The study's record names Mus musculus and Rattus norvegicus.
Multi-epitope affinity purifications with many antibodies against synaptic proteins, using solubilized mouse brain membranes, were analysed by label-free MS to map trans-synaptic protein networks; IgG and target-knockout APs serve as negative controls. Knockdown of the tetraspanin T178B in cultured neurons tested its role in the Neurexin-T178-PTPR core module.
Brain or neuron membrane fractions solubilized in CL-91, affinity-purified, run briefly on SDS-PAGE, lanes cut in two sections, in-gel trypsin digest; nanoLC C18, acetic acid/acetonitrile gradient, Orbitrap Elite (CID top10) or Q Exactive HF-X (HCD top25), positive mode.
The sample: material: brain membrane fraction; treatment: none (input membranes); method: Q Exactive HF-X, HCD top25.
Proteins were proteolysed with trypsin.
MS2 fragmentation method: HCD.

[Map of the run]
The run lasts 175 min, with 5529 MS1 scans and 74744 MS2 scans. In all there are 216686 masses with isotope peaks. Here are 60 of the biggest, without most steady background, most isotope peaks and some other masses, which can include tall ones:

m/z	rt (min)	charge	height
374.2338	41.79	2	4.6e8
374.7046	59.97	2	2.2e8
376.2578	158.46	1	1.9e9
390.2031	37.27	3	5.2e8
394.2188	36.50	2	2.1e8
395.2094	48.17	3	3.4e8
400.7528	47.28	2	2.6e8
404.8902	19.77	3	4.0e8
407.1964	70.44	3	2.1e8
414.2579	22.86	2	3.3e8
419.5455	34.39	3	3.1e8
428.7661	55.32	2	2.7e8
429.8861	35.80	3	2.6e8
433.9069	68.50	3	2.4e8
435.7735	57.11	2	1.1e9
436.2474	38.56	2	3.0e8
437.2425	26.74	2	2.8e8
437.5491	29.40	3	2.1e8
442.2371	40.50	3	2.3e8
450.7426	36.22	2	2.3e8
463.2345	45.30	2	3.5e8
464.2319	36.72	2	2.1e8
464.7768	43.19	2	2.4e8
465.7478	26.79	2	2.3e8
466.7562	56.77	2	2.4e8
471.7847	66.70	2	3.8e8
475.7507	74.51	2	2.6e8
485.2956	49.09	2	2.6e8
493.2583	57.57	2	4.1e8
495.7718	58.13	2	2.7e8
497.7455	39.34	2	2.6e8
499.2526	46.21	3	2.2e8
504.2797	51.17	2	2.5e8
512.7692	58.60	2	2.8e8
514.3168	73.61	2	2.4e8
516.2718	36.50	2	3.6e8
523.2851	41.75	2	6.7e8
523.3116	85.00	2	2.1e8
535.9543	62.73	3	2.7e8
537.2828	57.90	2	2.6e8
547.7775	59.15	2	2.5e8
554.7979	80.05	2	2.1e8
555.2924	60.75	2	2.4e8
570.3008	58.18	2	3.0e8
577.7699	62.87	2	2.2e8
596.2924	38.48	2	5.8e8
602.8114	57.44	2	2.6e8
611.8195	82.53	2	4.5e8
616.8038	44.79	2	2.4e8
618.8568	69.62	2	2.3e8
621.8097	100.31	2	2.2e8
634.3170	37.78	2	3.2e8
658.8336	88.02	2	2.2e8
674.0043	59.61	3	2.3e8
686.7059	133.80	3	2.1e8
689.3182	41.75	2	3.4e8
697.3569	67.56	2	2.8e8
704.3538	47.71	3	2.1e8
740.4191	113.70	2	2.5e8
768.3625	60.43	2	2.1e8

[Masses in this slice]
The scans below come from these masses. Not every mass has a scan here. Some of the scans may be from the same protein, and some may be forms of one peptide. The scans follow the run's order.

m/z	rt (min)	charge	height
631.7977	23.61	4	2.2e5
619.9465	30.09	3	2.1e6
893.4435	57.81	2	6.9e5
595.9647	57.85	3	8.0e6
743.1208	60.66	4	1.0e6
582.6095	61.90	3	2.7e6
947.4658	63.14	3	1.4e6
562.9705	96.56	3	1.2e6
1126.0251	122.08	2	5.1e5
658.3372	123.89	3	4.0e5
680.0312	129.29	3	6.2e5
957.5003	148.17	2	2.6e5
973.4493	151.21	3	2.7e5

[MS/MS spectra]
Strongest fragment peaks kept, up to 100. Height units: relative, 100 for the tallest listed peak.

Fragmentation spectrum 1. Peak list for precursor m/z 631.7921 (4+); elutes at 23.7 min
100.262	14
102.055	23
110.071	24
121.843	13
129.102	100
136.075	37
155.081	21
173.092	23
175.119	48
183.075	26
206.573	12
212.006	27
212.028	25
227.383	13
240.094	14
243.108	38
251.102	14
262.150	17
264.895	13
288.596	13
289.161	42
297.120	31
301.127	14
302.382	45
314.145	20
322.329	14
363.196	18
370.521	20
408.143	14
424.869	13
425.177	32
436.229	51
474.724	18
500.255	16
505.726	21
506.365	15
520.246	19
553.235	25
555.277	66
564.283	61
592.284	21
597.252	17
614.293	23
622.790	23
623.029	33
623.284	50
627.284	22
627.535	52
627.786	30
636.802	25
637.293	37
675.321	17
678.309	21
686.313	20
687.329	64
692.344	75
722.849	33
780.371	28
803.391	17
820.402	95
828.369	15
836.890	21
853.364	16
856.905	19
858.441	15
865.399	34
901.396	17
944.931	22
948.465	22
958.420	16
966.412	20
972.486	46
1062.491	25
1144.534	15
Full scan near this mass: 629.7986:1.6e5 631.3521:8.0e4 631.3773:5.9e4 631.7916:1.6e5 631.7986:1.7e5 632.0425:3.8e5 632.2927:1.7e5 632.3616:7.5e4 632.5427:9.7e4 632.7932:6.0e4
Top hit: KTDYESAGNNATYHGTKGEHTSR (prob. 0.99)
From: Catenin delta-2 (Ctnnd2, O35927)
Annotated peaks:
- y10 2+, 555.28
- y12 2+, 687.33
- precursor-NH3 4+, 627.54
- y1, 175.12
- y9, 972.49
- int AGN, 243.11
- imm(Y), 136.08
- b5, 637.29
- y16 2+, 865.40
- y13 2+, 722.85
- int GEHT, 425.18
- y11-H2O 2+, 627.79
- y11 2+, 636.80
- imm(H), 110.07
- imm(E), 102.06
- b3 2+, 173.09
- precursor-H2O 4+, 627.28
- y12-H2O 2+, 678.31
- y15 2+, 836.89
- y10 3+, 370.52
- y6, 686.31
- b9, 966.41
- y14 3+, 520.25
- y16-NH3 2+, 856.91
- y3, 363.20
- y2, 262.15
- y4, 500.26
- y15-NH3 2+, 828.37
- int DYE, 408.14
- y11 3+, 424.87

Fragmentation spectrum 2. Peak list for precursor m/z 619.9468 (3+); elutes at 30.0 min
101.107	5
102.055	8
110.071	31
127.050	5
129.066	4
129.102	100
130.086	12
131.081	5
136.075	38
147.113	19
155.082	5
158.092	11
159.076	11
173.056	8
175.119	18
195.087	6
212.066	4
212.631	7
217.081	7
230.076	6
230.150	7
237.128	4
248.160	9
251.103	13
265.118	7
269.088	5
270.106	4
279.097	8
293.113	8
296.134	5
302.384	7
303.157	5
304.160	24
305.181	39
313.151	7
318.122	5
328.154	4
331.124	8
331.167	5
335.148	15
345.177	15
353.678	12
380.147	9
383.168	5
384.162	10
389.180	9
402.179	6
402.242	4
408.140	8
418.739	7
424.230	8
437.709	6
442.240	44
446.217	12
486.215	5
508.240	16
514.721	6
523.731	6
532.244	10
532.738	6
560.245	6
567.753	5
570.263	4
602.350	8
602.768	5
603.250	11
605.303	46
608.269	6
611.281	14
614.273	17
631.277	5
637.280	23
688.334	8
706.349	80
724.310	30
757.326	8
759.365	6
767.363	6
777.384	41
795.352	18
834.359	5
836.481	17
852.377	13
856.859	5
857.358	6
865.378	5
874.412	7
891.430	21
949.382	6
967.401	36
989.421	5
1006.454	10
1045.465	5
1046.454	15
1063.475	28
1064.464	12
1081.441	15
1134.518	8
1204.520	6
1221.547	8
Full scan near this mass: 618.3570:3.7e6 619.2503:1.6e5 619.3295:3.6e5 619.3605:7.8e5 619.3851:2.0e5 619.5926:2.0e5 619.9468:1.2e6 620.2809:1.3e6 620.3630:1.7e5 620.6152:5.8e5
Top hit: KTDYESAGDNATYHGTK (prob. 0.99)
From: Catenin delta-2 (Ctnnd2, O35927) (or a close relative)
Annotated peaks:
- y1-H2O, 129.10
- y6, 706.35
- y5, 605.30
- y4, 442.24
- y7, 777.38
- y3, 305.18
- imm(Y), 136.08
- b9, 967.40
- imm(H), 110.07
- b6, 724.31
- y10, 1063.48
- b5, 637.28
- y8, 891.43
- y1, 147.11
- b7, 795.35
- precursor-NH3 3+, 614.27
- b4, 508.24
- b10, 1081.44
- y10-NH3, 1046.45
- b3, 345.18
- y12 2+, 611.28
- b8, 852.38
- int DY-CO, 251.10
- y6 2+, 353.68
- y10 isotope, 1064.46
- y1-NH3, 130.09
- y8 2+, 446.22
- int SA, 159.08
- int TYH-H2O, 384.16
- y10 2+, 532.24
- y9, 1006.45
- y2, 248.16
- int TDY, 380.15
- b7-H2O 2+, 389.18
- int YE, 293.11
- y6-H2O, 688.33
- int DYE, 408.14
- y11, 1134.52
- y12, 1221.55
- y4-H2O, 424.23
- int DY, 279.10
- y14 2+, 757.33
- imm(E), 102.06
- int GD, 173.06
- int SAGD, 331.12
- int TD, 217.08
- b2, 230.15
- int TY, 265.12
- y8-NH3, 874.41
- y7-H2O, 759.37
- a7, 767.36
- y12-NH3, 1204.52
- b9-H2O, 949.38
- y8-NH3 2+, 437.71
- int DN, 230.08
- y10 2+ isotope, 532.74
- int HG, 195.09
- y10-NH3 2+, 523.73
- int TYH, 402.18
- y16-NH3 2+ isotope, 857.36
- b8-H2O, 834.36
- y9-NH3, 989.42
- int SA-CO, 131.08
- y12-NH3 2+, 602.77
- y5 2+, 303.16
- y16 2+, 865.38
- y10-H2O, 1045.47
- y11 2+, 567.75
- y16-NH3 2+, 856.86
- a1, 101.11
- int HGT, 296.13
- int AG, 129.07
- b3-NH3, 328.15

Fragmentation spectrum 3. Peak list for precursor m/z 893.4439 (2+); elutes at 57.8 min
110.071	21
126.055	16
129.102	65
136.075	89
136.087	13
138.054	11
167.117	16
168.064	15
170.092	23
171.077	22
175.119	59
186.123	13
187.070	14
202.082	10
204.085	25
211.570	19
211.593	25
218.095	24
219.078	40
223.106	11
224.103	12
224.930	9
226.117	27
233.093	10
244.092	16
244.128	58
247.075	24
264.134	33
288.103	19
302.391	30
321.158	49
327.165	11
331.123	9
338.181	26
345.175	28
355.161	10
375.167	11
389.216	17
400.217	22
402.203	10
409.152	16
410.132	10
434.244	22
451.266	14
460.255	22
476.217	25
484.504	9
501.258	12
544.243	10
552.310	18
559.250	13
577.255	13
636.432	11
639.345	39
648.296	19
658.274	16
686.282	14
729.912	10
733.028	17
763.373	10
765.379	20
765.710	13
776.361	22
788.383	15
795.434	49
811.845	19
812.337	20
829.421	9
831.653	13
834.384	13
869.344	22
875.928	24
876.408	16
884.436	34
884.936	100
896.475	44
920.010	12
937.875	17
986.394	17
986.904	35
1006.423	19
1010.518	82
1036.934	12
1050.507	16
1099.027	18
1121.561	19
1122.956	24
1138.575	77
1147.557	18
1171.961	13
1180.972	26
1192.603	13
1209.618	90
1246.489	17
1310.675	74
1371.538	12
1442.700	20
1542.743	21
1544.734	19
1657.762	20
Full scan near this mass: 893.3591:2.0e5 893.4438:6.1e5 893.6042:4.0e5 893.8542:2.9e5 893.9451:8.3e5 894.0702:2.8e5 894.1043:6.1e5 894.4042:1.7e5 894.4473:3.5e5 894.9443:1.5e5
Top hit: KDTMTAQNTGVSTLYR (prob. 0.99)
From: Catenin delta-2 (Ctnnd2, O35927)
Annotated peaks:
- precursor-NH3 2+, 884.94
- y11, 1209.62
- imm(Y), 136.08
- y9, 1010.52
- y10, 1138.58
- y12, 1310.68
- y1, 175.12
- b2, 244.13
- y7, 795.43
- y2-NH3, 321.16
- y8, 896.48
- y5, 639.35
- precursor-H2O 2+, 884.44
- b3, 345.18
- b2-H2O, 226.12
- y2, 338.18
- b4, 476.22
- y3-NH3, 434.24
- b7, 776.36
- y14, 1542.74
- y15, 1657.76
- b6, 648.30
- y10-NH3, 1121.56
- y4, 552.31
- b11, 1147.56
- y3, 451.27
- b5-H2O, 559.25
- b5, 577.26
- y11-NH3, 1192.60
- b3-H2O, 327.17
- y14-NH3 2+, 763.37
- int TM, 233.09

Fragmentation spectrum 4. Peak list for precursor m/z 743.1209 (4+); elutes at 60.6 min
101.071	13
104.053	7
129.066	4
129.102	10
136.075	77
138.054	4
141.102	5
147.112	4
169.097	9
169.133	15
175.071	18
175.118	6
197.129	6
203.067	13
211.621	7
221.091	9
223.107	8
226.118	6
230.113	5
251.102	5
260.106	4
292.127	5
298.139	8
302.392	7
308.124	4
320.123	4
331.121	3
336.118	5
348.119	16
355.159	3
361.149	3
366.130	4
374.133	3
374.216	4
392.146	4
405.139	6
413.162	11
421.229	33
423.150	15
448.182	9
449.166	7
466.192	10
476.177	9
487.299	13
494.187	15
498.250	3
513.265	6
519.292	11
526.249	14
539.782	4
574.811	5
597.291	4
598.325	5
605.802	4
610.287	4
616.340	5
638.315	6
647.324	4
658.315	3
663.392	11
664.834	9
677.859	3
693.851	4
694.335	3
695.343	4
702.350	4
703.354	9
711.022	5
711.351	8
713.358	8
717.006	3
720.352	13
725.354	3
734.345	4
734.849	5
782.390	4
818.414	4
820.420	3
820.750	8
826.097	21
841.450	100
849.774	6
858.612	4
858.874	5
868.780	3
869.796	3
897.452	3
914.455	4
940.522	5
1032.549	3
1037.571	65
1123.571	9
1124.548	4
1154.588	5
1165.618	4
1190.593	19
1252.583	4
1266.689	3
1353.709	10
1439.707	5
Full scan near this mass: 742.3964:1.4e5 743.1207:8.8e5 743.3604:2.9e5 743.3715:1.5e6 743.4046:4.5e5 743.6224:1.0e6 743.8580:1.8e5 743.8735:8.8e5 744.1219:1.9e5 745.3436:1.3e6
Top hit: N(deam)SYGAPAEDIKQNQVSTQPVPQEPSRK (prob. 0.98)
From: Catenin delta-2 (Ctnnd2, O35927)
Annotated peaks:
- y7, 841.45
- imm(Y), 136.08
- y9, 1037.57
- y7 2+, 421.23
- y22 3+, 826.10
- a2, 175.07
- b3-H2O, 348.12
- b4, 423.15
- int PV-CO, 169.13
- b5, 494.19
- int PAEDI, 526.25
- b2, 203.07
- imm(Q), 101.07
- y4, 487.30
- y9 2+, 519.29
- int PAED, 413.16
- y1-H2O, 129.10
- y12, 1353.71
- a5, 466.19
- int AP, 169.10
- int YG, 221.09
- b5-H2O, 476.18
- int PAE, 298.14
- int SY-CO, 223.11
- y23 3+, 849.77
- b4-H2O, 405.14
- int PV, 197.13
- int QP, 226.12
- int TQ, 230.11
- int SY, 251.10
- y5, 616.34
- y8, 940.52
- int AP-CO, 141.10
- y5-H2O, 598.33
- y20 2+, 1154.59
- y10-NH3 2+, 574.81
- int YGA, 292.13
- int SYG, 308.12
- y1, 147.11
- b3, 366.13
- int GA, 129.07
- y10, 1165.62
- int PQEPSR, 695.34
- y11, 1266.69
- int PQE, 355.16
- y24 3+, 868.78
- y18 2+, 1032.55

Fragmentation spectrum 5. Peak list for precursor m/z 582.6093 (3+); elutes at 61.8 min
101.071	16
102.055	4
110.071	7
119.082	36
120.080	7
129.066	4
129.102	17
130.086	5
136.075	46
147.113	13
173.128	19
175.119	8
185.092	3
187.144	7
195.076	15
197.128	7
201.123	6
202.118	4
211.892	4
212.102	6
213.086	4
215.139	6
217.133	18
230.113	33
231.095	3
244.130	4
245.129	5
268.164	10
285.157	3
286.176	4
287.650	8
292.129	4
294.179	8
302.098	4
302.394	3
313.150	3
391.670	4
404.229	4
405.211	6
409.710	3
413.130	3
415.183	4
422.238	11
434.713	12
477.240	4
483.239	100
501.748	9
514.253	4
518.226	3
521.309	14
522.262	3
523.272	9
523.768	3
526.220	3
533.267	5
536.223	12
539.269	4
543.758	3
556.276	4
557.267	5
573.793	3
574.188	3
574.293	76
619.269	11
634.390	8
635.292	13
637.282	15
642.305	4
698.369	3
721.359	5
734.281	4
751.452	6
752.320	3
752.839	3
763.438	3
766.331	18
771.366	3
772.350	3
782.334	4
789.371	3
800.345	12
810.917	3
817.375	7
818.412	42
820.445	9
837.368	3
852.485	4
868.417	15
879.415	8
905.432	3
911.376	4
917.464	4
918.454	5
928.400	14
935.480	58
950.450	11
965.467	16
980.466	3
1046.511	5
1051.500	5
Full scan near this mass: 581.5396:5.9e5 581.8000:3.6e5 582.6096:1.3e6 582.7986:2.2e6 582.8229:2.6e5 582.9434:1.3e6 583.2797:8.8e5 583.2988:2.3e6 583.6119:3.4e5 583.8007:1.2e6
Top hit: KDYETYQPFPNSTR (prob. 0.99)
From: Catenin delta-2 (Ctnnd2, O35927)
Annotated peaks:
- y5, 574.29
- imm(Y), 136.08
- y7, 818.41
- imm(Q), 101.07
- b5, 637.28
- b7, 928.40
- b10 2+, 635.29
- b6, 800.35
- b5-H2O, 619.27
- y1, 175.12
- y5 2+, 287.65
- imm(F), 120.08
- y5-NH3, 557.27
- y6, 721.36
- y5-H2O, 556.28
- b6-H2O, 782.33
- imm(E), 102.06
- b7-NH3, 911.38
- y4, 477.24
- b2, 244.13
- b6-H2O 2+, 391.67
- b4-H2O, 518.23
- y7 2+, 409.71
- a6, 772.35

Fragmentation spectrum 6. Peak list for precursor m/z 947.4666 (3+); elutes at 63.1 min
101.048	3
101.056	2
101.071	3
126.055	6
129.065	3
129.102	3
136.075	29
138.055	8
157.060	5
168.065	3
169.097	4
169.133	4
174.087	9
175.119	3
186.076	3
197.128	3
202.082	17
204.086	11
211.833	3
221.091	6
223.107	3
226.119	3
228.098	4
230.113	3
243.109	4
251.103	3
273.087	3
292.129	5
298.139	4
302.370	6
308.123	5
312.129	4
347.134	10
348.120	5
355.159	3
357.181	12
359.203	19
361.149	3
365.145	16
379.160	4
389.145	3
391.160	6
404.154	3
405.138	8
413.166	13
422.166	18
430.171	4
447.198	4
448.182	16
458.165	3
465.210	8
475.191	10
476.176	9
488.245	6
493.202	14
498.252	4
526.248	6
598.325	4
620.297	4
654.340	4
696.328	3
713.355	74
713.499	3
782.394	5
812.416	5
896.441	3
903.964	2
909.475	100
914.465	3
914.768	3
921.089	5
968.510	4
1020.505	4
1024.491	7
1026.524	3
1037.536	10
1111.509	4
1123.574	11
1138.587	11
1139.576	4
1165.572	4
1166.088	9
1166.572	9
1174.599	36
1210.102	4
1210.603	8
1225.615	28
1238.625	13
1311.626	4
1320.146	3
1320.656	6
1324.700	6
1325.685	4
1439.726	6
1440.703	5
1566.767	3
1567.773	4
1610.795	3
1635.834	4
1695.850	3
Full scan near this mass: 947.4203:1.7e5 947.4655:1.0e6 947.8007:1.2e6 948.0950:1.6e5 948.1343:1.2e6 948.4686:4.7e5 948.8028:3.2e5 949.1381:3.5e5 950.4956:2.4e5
Top hit: NSYGAPAEDIKQNQVSTQPVPQEPSR (prob. 0.99)
From: Catenin delta-2 (Ctnnd2, O35927)
Annotated peaks:
- y8, 909.48
- y6, 713.36
- y21 2+, 1174.60
- imm(Y), 136.08
- y11, 1225.62
- y3, 359.20
- b4, 422.17
- b2, 202.08
- b3, 365.15
- b5, 493.20
- int PAED, 413.17
- y23 2+, 1238.63
- y6 2+, 357.18
- y10, 1138.59
- b3-H2O, 347.13
- y9, 1037.54
- b5-H2O, 475.19
- a2, 174.09
- b5-NH3, 476.18
- y21-NH3 2+, 1166.09
- y21-NH3 2+ isotope, 1166.57
- y22 2+ isotope, 1210.60
- b4-NH3, 405.14
- a5, 465.21
- int YG, 221.09
- int PAEDI, 526.25
- y24 2+ isotope, 1320.66
- y4, 488.25
- int SYG, 308.12
- y7, 812.42
- int YGA, 292.13
- b3-NH3, 348.12
- int QN, 243.11
- y9-NH3, 1020.51
- int PAE, 298.14
- int AP, 169.10
- y17 2+, 968.51
- int PAEDIK, 654.34
- int PV-CO, 169.13
- y10 isotope, 1139.58
- y22 2+, 1210.10
- y14 isotope, 1567.77
- int SYGA, 379.16
- int PQE, 355.16
- b4-H2O, 404.15
- imm(Q), 101.07
- int TQ, 230.11
- y1, 175.12
- int SY-CO, 223.11
- int PV, 197.13
- int GA, 129.07
- int SY, 251.10
- int QP, 226.12
- y6-NH3, 696.33
- y24 2+, 1320.15
- y14, 1566.77

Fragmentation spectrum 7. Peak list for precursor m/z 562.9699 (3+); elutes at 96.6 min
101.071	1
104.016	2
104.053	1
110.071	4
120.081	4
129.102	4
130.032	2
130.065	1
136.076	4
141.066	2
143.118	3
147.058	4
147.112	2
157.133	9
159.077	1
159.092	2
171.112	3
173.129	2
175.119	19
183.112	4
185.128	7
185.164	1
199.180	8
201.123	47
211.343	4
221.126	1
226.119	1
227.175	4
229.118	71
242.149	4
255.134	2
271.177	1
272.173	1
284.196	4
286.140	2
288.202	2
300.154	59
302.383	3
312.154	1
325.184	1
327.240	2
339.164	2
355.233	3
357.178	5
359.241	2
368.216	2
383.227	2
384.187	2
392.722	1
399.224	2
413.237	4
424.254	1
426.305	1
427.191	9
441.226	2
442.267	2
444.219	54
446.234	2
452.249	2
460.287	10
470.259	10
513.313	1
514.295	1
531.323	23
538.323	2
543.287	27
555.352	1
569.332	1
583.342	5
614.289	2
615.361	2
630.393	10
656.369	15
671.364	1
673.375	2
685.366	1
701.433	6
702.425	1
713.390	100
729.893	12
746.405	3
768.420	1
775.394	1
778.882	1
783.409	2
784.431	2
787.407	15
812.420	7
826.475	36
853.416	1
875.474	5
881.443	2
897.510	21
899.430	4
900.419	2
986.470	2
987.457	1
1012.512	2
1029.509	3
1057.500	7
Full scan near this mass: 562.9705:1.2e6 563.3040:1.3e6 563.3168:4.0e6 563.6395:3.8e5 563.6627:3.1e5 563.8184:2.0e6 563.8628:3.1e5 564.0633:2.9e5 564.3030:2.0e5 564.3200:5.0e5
Top hit: IDNDRVVC(pam)AVATALR (prob. 0.90)
From: Catenin delta-2 (Ctnnd2, O35927)
Annotated peaks:
- b2, 229.12
- a2, 201.12
- y5, 531.32
- y1, 175.12
- y14 2+, 787.41
- y13 2+, 729.89
- y6, 630.39
- y4, 460.29
- b7, 812.42
- b9, 1057.50
- y7, 701.43
- y8, 875.47
- b6 2+, 357.18
- int AVA, 242.15
- a9, 1029.51
- y3, 359.24
- b8, 986.47
- y2, 288.20
- b5, 614.29
- y11 2+, 615.36
- a7, 784.43
- y7 isotope, 702.43
- y2-NH3, 271.18
- y5-NH3, 514.30
- y5-H2O, 513.31
- b8 isotope, 987.46

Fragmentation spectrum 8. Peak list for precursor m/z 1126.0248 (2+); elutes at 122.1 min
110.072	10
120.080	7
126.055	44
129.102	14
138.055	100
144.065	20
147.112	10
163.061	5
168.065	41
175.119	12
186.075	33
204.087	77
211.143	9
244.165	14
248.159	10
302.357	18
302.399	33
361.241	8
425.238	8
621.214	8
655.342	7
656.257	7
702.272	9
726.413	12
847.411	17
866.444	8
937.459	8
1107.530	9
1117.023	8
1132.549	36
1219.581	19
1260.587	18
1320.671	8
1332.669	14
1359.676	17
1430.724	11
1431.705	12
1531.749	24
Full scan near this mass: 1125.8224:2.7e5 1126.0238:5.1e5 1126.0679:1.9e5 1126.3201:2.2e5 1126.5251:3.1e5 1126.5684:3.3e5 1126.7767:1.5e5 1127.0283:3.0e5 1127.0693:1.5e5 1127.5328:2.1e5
Top hit: AMSDDTVTAVC(cam)C(cam)TLHEVITK (prob. 0.99)
From: Catenin delta-2 (Ctnnd2, O35927)
Annotated peaks:
- y13, 1531.75
- y10, 1260.59
- y11, 1359.68
- y1-H2O, 129.10
- y12 isotope, 1431.71
- y6, 726.41
- y12, 1430.72
- y1, 147.11
- imm(H), 110.07
- y2, 248.16
- b7-H2O, 702.27
- b6, 621.21
- precursor-H2O 2+, 1117.02
- y15 2+, 866.44
- y3, 361.24

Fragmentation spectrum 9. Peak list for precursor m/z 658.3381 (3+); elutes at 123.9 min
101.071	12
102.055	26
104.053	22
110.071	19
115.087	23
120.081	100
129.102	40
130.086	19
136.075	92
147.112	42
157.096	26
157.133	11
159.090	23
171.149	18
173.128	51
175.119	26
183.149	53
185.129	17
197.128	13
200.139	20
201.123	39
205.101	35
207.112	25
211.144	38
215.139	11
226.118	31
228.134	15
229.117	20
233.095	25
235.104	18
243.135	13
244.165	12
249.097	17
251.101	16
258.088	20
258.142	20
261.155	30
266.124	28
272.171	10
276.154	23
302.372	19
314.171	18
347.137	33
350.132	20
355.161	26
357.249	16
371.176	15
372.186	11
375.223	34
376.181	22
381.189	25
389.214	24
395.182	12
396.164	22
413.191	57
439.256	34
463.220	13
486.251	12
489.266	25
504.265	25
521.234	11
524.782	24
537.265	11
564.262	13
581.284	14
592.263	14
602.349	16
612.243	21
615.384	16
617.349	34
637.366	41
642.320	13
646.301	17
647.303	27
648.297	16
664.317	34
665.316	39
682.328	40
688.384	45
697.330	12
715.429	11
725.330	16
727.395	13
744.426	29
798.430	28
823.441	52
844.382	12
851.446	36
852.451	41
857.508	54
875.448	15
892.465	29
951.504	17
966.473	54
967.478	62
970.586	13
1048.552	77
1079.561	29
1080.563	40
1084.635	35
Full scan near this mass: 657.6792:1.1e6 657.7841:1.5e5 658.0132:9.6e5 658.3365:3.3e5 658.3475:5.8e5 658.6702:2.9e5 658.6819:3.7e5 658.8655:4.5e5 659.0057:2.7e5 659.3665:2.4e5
Top hit: SLPEGAPC(cam)LPQWSVYIR (prob. 0.90)
From: Catenin delta-2 (Ctnnd2, O35927)
Annotated peaks:
- imm(Y), 136.08
- y8, 1048.55
- y6, 823.44
- a2, 173.13
- y5, 637.37
- b2, 201.12
- y1, 175.12
- imm(E), 102.06
- y8 2+, 524.78
- imm(W), 159.09
- y7, 951.50
- imm(Q), 101.07
- b6-H2O, 537.27
Apparently also in the isolation window: QHFPATPLLDYALEVEK [z=3] - y1 147.11, b2 266.12, y2 276.15, y3 375.22, b3 413.19, y4 504.27, b5 581.28, y5 617.35, b6 682.33, y6 688.38, y7 851.45, b8 892.47, y8 966.47, y9 1079.56

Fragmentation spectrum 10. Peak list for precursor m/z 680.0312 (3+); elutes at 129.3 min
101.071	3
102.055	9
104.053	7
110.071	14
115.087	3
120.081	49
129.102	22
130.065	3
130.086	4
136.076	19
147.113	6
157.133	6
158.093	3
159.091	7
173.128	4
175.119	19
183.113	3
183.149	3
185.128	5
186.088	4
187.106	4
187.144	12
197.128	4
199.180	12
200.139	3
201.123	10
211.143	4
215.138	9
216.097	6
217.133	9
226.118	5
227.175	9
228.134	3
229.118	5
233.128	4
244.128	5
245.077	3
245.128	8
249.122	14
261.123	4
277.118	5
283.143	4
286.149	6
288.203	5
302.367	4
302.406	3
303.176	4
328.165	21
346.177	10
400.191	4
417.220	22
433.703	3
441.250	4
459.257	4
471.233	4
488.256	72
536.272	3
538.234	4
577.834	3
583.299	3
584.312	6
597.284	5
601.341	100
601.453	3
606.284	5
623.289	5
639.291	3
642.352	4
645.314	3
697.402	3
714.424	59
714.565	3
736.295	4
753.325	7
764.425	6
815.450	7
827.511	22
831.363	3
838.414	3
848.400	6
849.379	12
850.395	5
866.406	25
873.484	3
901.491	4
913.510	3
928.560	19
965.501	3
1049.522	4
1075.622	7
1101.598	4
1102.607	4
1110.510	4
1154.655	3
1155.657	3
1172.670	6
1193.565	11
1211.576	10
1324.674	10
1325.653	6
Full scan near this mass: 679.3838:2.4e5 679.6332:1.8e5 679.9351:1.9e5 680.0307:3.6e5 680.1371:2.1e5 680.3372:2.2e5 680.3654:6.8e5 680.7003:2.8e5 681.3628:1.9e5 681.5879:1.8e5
Top hit: DKYMTNLPFTLILANQR (prob. 0.98)
From: Rho GTPase-activating protein 5 (Arhgap5, P97393)
Annotated peaks:
- y5, 601.34
- y4, 488.26
- y6, 714.42
- imm(F), 120.08
- b7, 866.41
- y7, 827.51
- y3, 417.22
- int PFT-H2O, 328.17
- imm(Y), 136.08
- y1, 175.12
- y8, 928.56
- int FT, 249.12
- int LI-CO, 199.18
- b7-NH3, 849.38
- int TL-CO, 187.14
- b10-H2O, 1193.57
- b10, 1211.58
- int PFT, 346.18
- b11, 1324.67
- int TL, 215.14
- int LI, 227.18
- int PF-CO, 217.13
- int PF, 245.13
- b6, 753.33
- imm(M), 104.05
- y9, 1075.62
- y2-NH3, 286.15
- b7-H2O, 848.40
- y10, 1172.67
- int TN, 216.10
- y5-NH3, 584.31
- int LA-CO, 157.13
- b2, 244.13
- b10-H2O 2+, 597.28
- b2-H2O, 226.12
- b7-NH3 isotope, 850.40
- b10 2+, 606.28
- int LA, 185.13
- b6-NH3, 736.30
- y3-NH3, 400.19
- b4, 538.23
- b9, 1110.51
- int AN, 186.09
- int LP, 211.14
- y2, 303.18
- y4-NH3, 471.23
- int LPFT, 459.26
- int TL-H2O, 197.13
- imm(Q), 101.07
- int NL-CO, 200.14
- a7, 838.41
- int LP-CO, 183.15
- y10-NH3, 1155.66
- y10-H2O 2+, 577.83
- int NL, 228.13
- b7 2+, 433.70
- y6-NH3, 697.40
- b5, 639.29
- y10-H2O, 1154.66
- y1-NH3, 158.09

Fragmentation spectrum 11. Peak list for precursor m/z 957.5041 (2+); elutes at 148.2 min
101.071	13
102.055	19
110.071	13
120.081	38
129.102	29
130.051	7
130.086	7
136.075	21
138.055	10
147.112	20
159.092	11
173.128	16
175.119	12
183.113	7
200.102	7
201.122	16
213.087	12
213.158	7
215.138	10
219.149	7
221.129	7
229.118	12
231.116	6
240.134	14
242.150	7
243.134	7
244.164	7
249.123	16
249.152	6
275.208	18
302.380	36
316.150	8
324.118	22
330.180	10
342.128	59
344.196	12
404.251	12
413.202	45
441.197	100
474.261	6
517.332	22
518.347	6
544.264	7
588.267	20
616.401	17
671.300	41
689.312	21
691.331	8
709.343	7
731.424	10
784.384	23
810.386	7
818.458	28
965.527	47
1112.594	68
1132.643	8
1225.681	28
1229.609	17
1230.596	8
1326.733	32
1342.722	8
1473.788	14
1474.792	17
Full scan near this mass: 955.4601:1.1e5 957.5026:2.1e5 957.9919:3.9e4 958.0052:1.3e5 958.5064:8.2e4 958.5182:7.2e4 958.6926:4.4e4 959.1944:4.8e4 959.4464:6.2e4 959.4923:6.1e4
Top hit: (pyro)-QTEVFTLFFSDVLEKK (prob. 0.90)
From: Rho GTPase-activating protein 5 (Arhgap5, P97393)
Annotated peaks:
- b4, 441.20
- y9, 1112.59
- b3, 342.13
- y8, 965.53
- a4, 413.20
- b6-H2O, 671.30
- imm(F), 120.08
- y11, 1326.73
- y1-H2O, 129.10
- y7, 818.46
- y10, 1225.68
- b7-H2O, 784.38
- b3-H2O, 324.12
- y4, 517.33
- b6, 689.31
- b5, 588.27
- y1, 147.11
- imm(E), 102.06
- y2, 275.21
- y12 isotope, 1474.79
- y5, 616.40
- int FT, 249.12
- int EV-CO, 201.12
- y12, 1473.79
- imm(Q), 101.07
- y3, 404.25
- int EV, 229.12
- b2, 213.09
- int TL, 215.14
- y6, 731.42
- y1-NH3, 130.09
- int LE, 243.13
- int VL, 213.16
- int FT-CO, 221.13
- int FT-H2O, 231.12
- y8-H2O 2+, 474.26

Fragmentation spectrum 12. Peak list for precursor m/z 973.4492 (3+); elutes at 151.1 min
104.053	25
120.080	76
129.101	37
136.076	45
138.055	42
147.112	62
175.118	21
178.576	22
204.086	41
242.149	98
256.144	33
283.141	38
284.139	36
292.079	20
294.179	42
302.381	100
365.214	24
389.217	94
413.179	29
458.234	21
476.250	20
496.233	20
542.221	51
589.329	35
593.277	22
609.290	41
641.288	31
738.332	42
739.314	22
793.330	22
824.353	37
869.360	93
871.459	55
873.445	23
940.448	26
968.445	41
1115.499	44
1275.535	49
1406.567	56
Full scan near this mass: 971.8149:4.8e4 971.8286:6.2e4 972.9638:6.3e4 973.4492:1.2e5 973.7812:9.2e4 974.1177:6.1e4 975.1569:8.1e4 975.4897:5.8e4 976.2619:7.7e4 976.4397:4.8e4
Top hit: IQFISPGQPWEEVMC(cam)FVMEDEAFK selected as M+1 (prob. 0.99)
From: Rho GTPase-activating protein 5 (Arhgap5, P97393)
Annotated peaks:
- b2, 242.15
- b3, 389.22
- y7, 869.36
- imm(F), 120.08
- y1, 147.11
- y11, 1406.57
- b8, 871.46
- int PWEE, 542.22
- y10, 1275.54
- y9, 1115.50
- y2, 294.18
- y6, 738.33
- y5, 609.29
- y8, 968.45
- int PGQ, 283.14
- y1-H2O, 129.10
- int PW, 284.14
- b5, 589.33
- int PW-CO, 256.14
- int PWEEV, 641.29
- int PWE, 413.18
- imm(M), 104.05
- y3, 365.21
- y4-H2O, 476.25
- int MC(cam), 292.08

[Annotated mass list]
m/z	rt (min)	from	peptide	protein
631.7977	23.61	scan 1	KTDYESAGNNATYHGTKGEHTSR	Ctnnd2
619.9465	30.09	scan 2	KTDYESAGDNATYHGTK	Ctnnd2 (or a close relative)
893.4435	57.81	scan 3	KDTMTAQNTGVSTLYR	Ctnnd2
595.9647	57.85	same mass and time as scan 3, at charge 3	KDTMTAQNTGVSTLYR	Ctnnd2
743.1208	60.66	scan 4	N(deam)SYGAPAEDIKQNQVSTQPVPQEPSRK	Ctnnd2
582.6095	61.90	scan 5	KDYETYQPFPNSTR	Ctnnd2
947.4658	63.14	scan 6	NSYGAPAEDIKQNQVSTQPVPQEPSR	Ctnnd2
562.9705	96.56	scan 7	IDNDRVVC(pam)AVATALR	Ctnnd2
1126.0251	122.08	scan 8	AMSDDTVTAVC(cam)C(cam)TLHEVITK	Ctnnd2
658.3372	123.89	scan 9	SLPEGAPC(cam)LPQWSVYIR	Ctnnd2
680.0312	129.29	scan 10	DKYMTNLPFTLILANQR	Arhgap5
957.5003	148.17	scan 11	(pyro)-QTEVFTLFFSDVLEKK	Arhgap5
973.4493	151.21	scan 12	IQFISPGQPWEEVMC(cam)FVMEDEAFK selected as M+1	Arhgap5

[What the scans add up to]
- Scans 1, 2, 3, 4, 5, 6, 7, 8 and 9: 9 peptides of Catenin delta-2 (Ctnnd2, O35927). These scans cover residues 891-907, 925-939, 976-995 and 1109-1187 of its 1247 residues. 1 of the peptides could also come from a close relative.
- Scans 10, 11 and 12: 3 peptides of Rho GTPase-activating protein 5 (Arhgap5, P97393). These scans cover residues 441-464, 688-704 and 927-942 of its 1503 residues.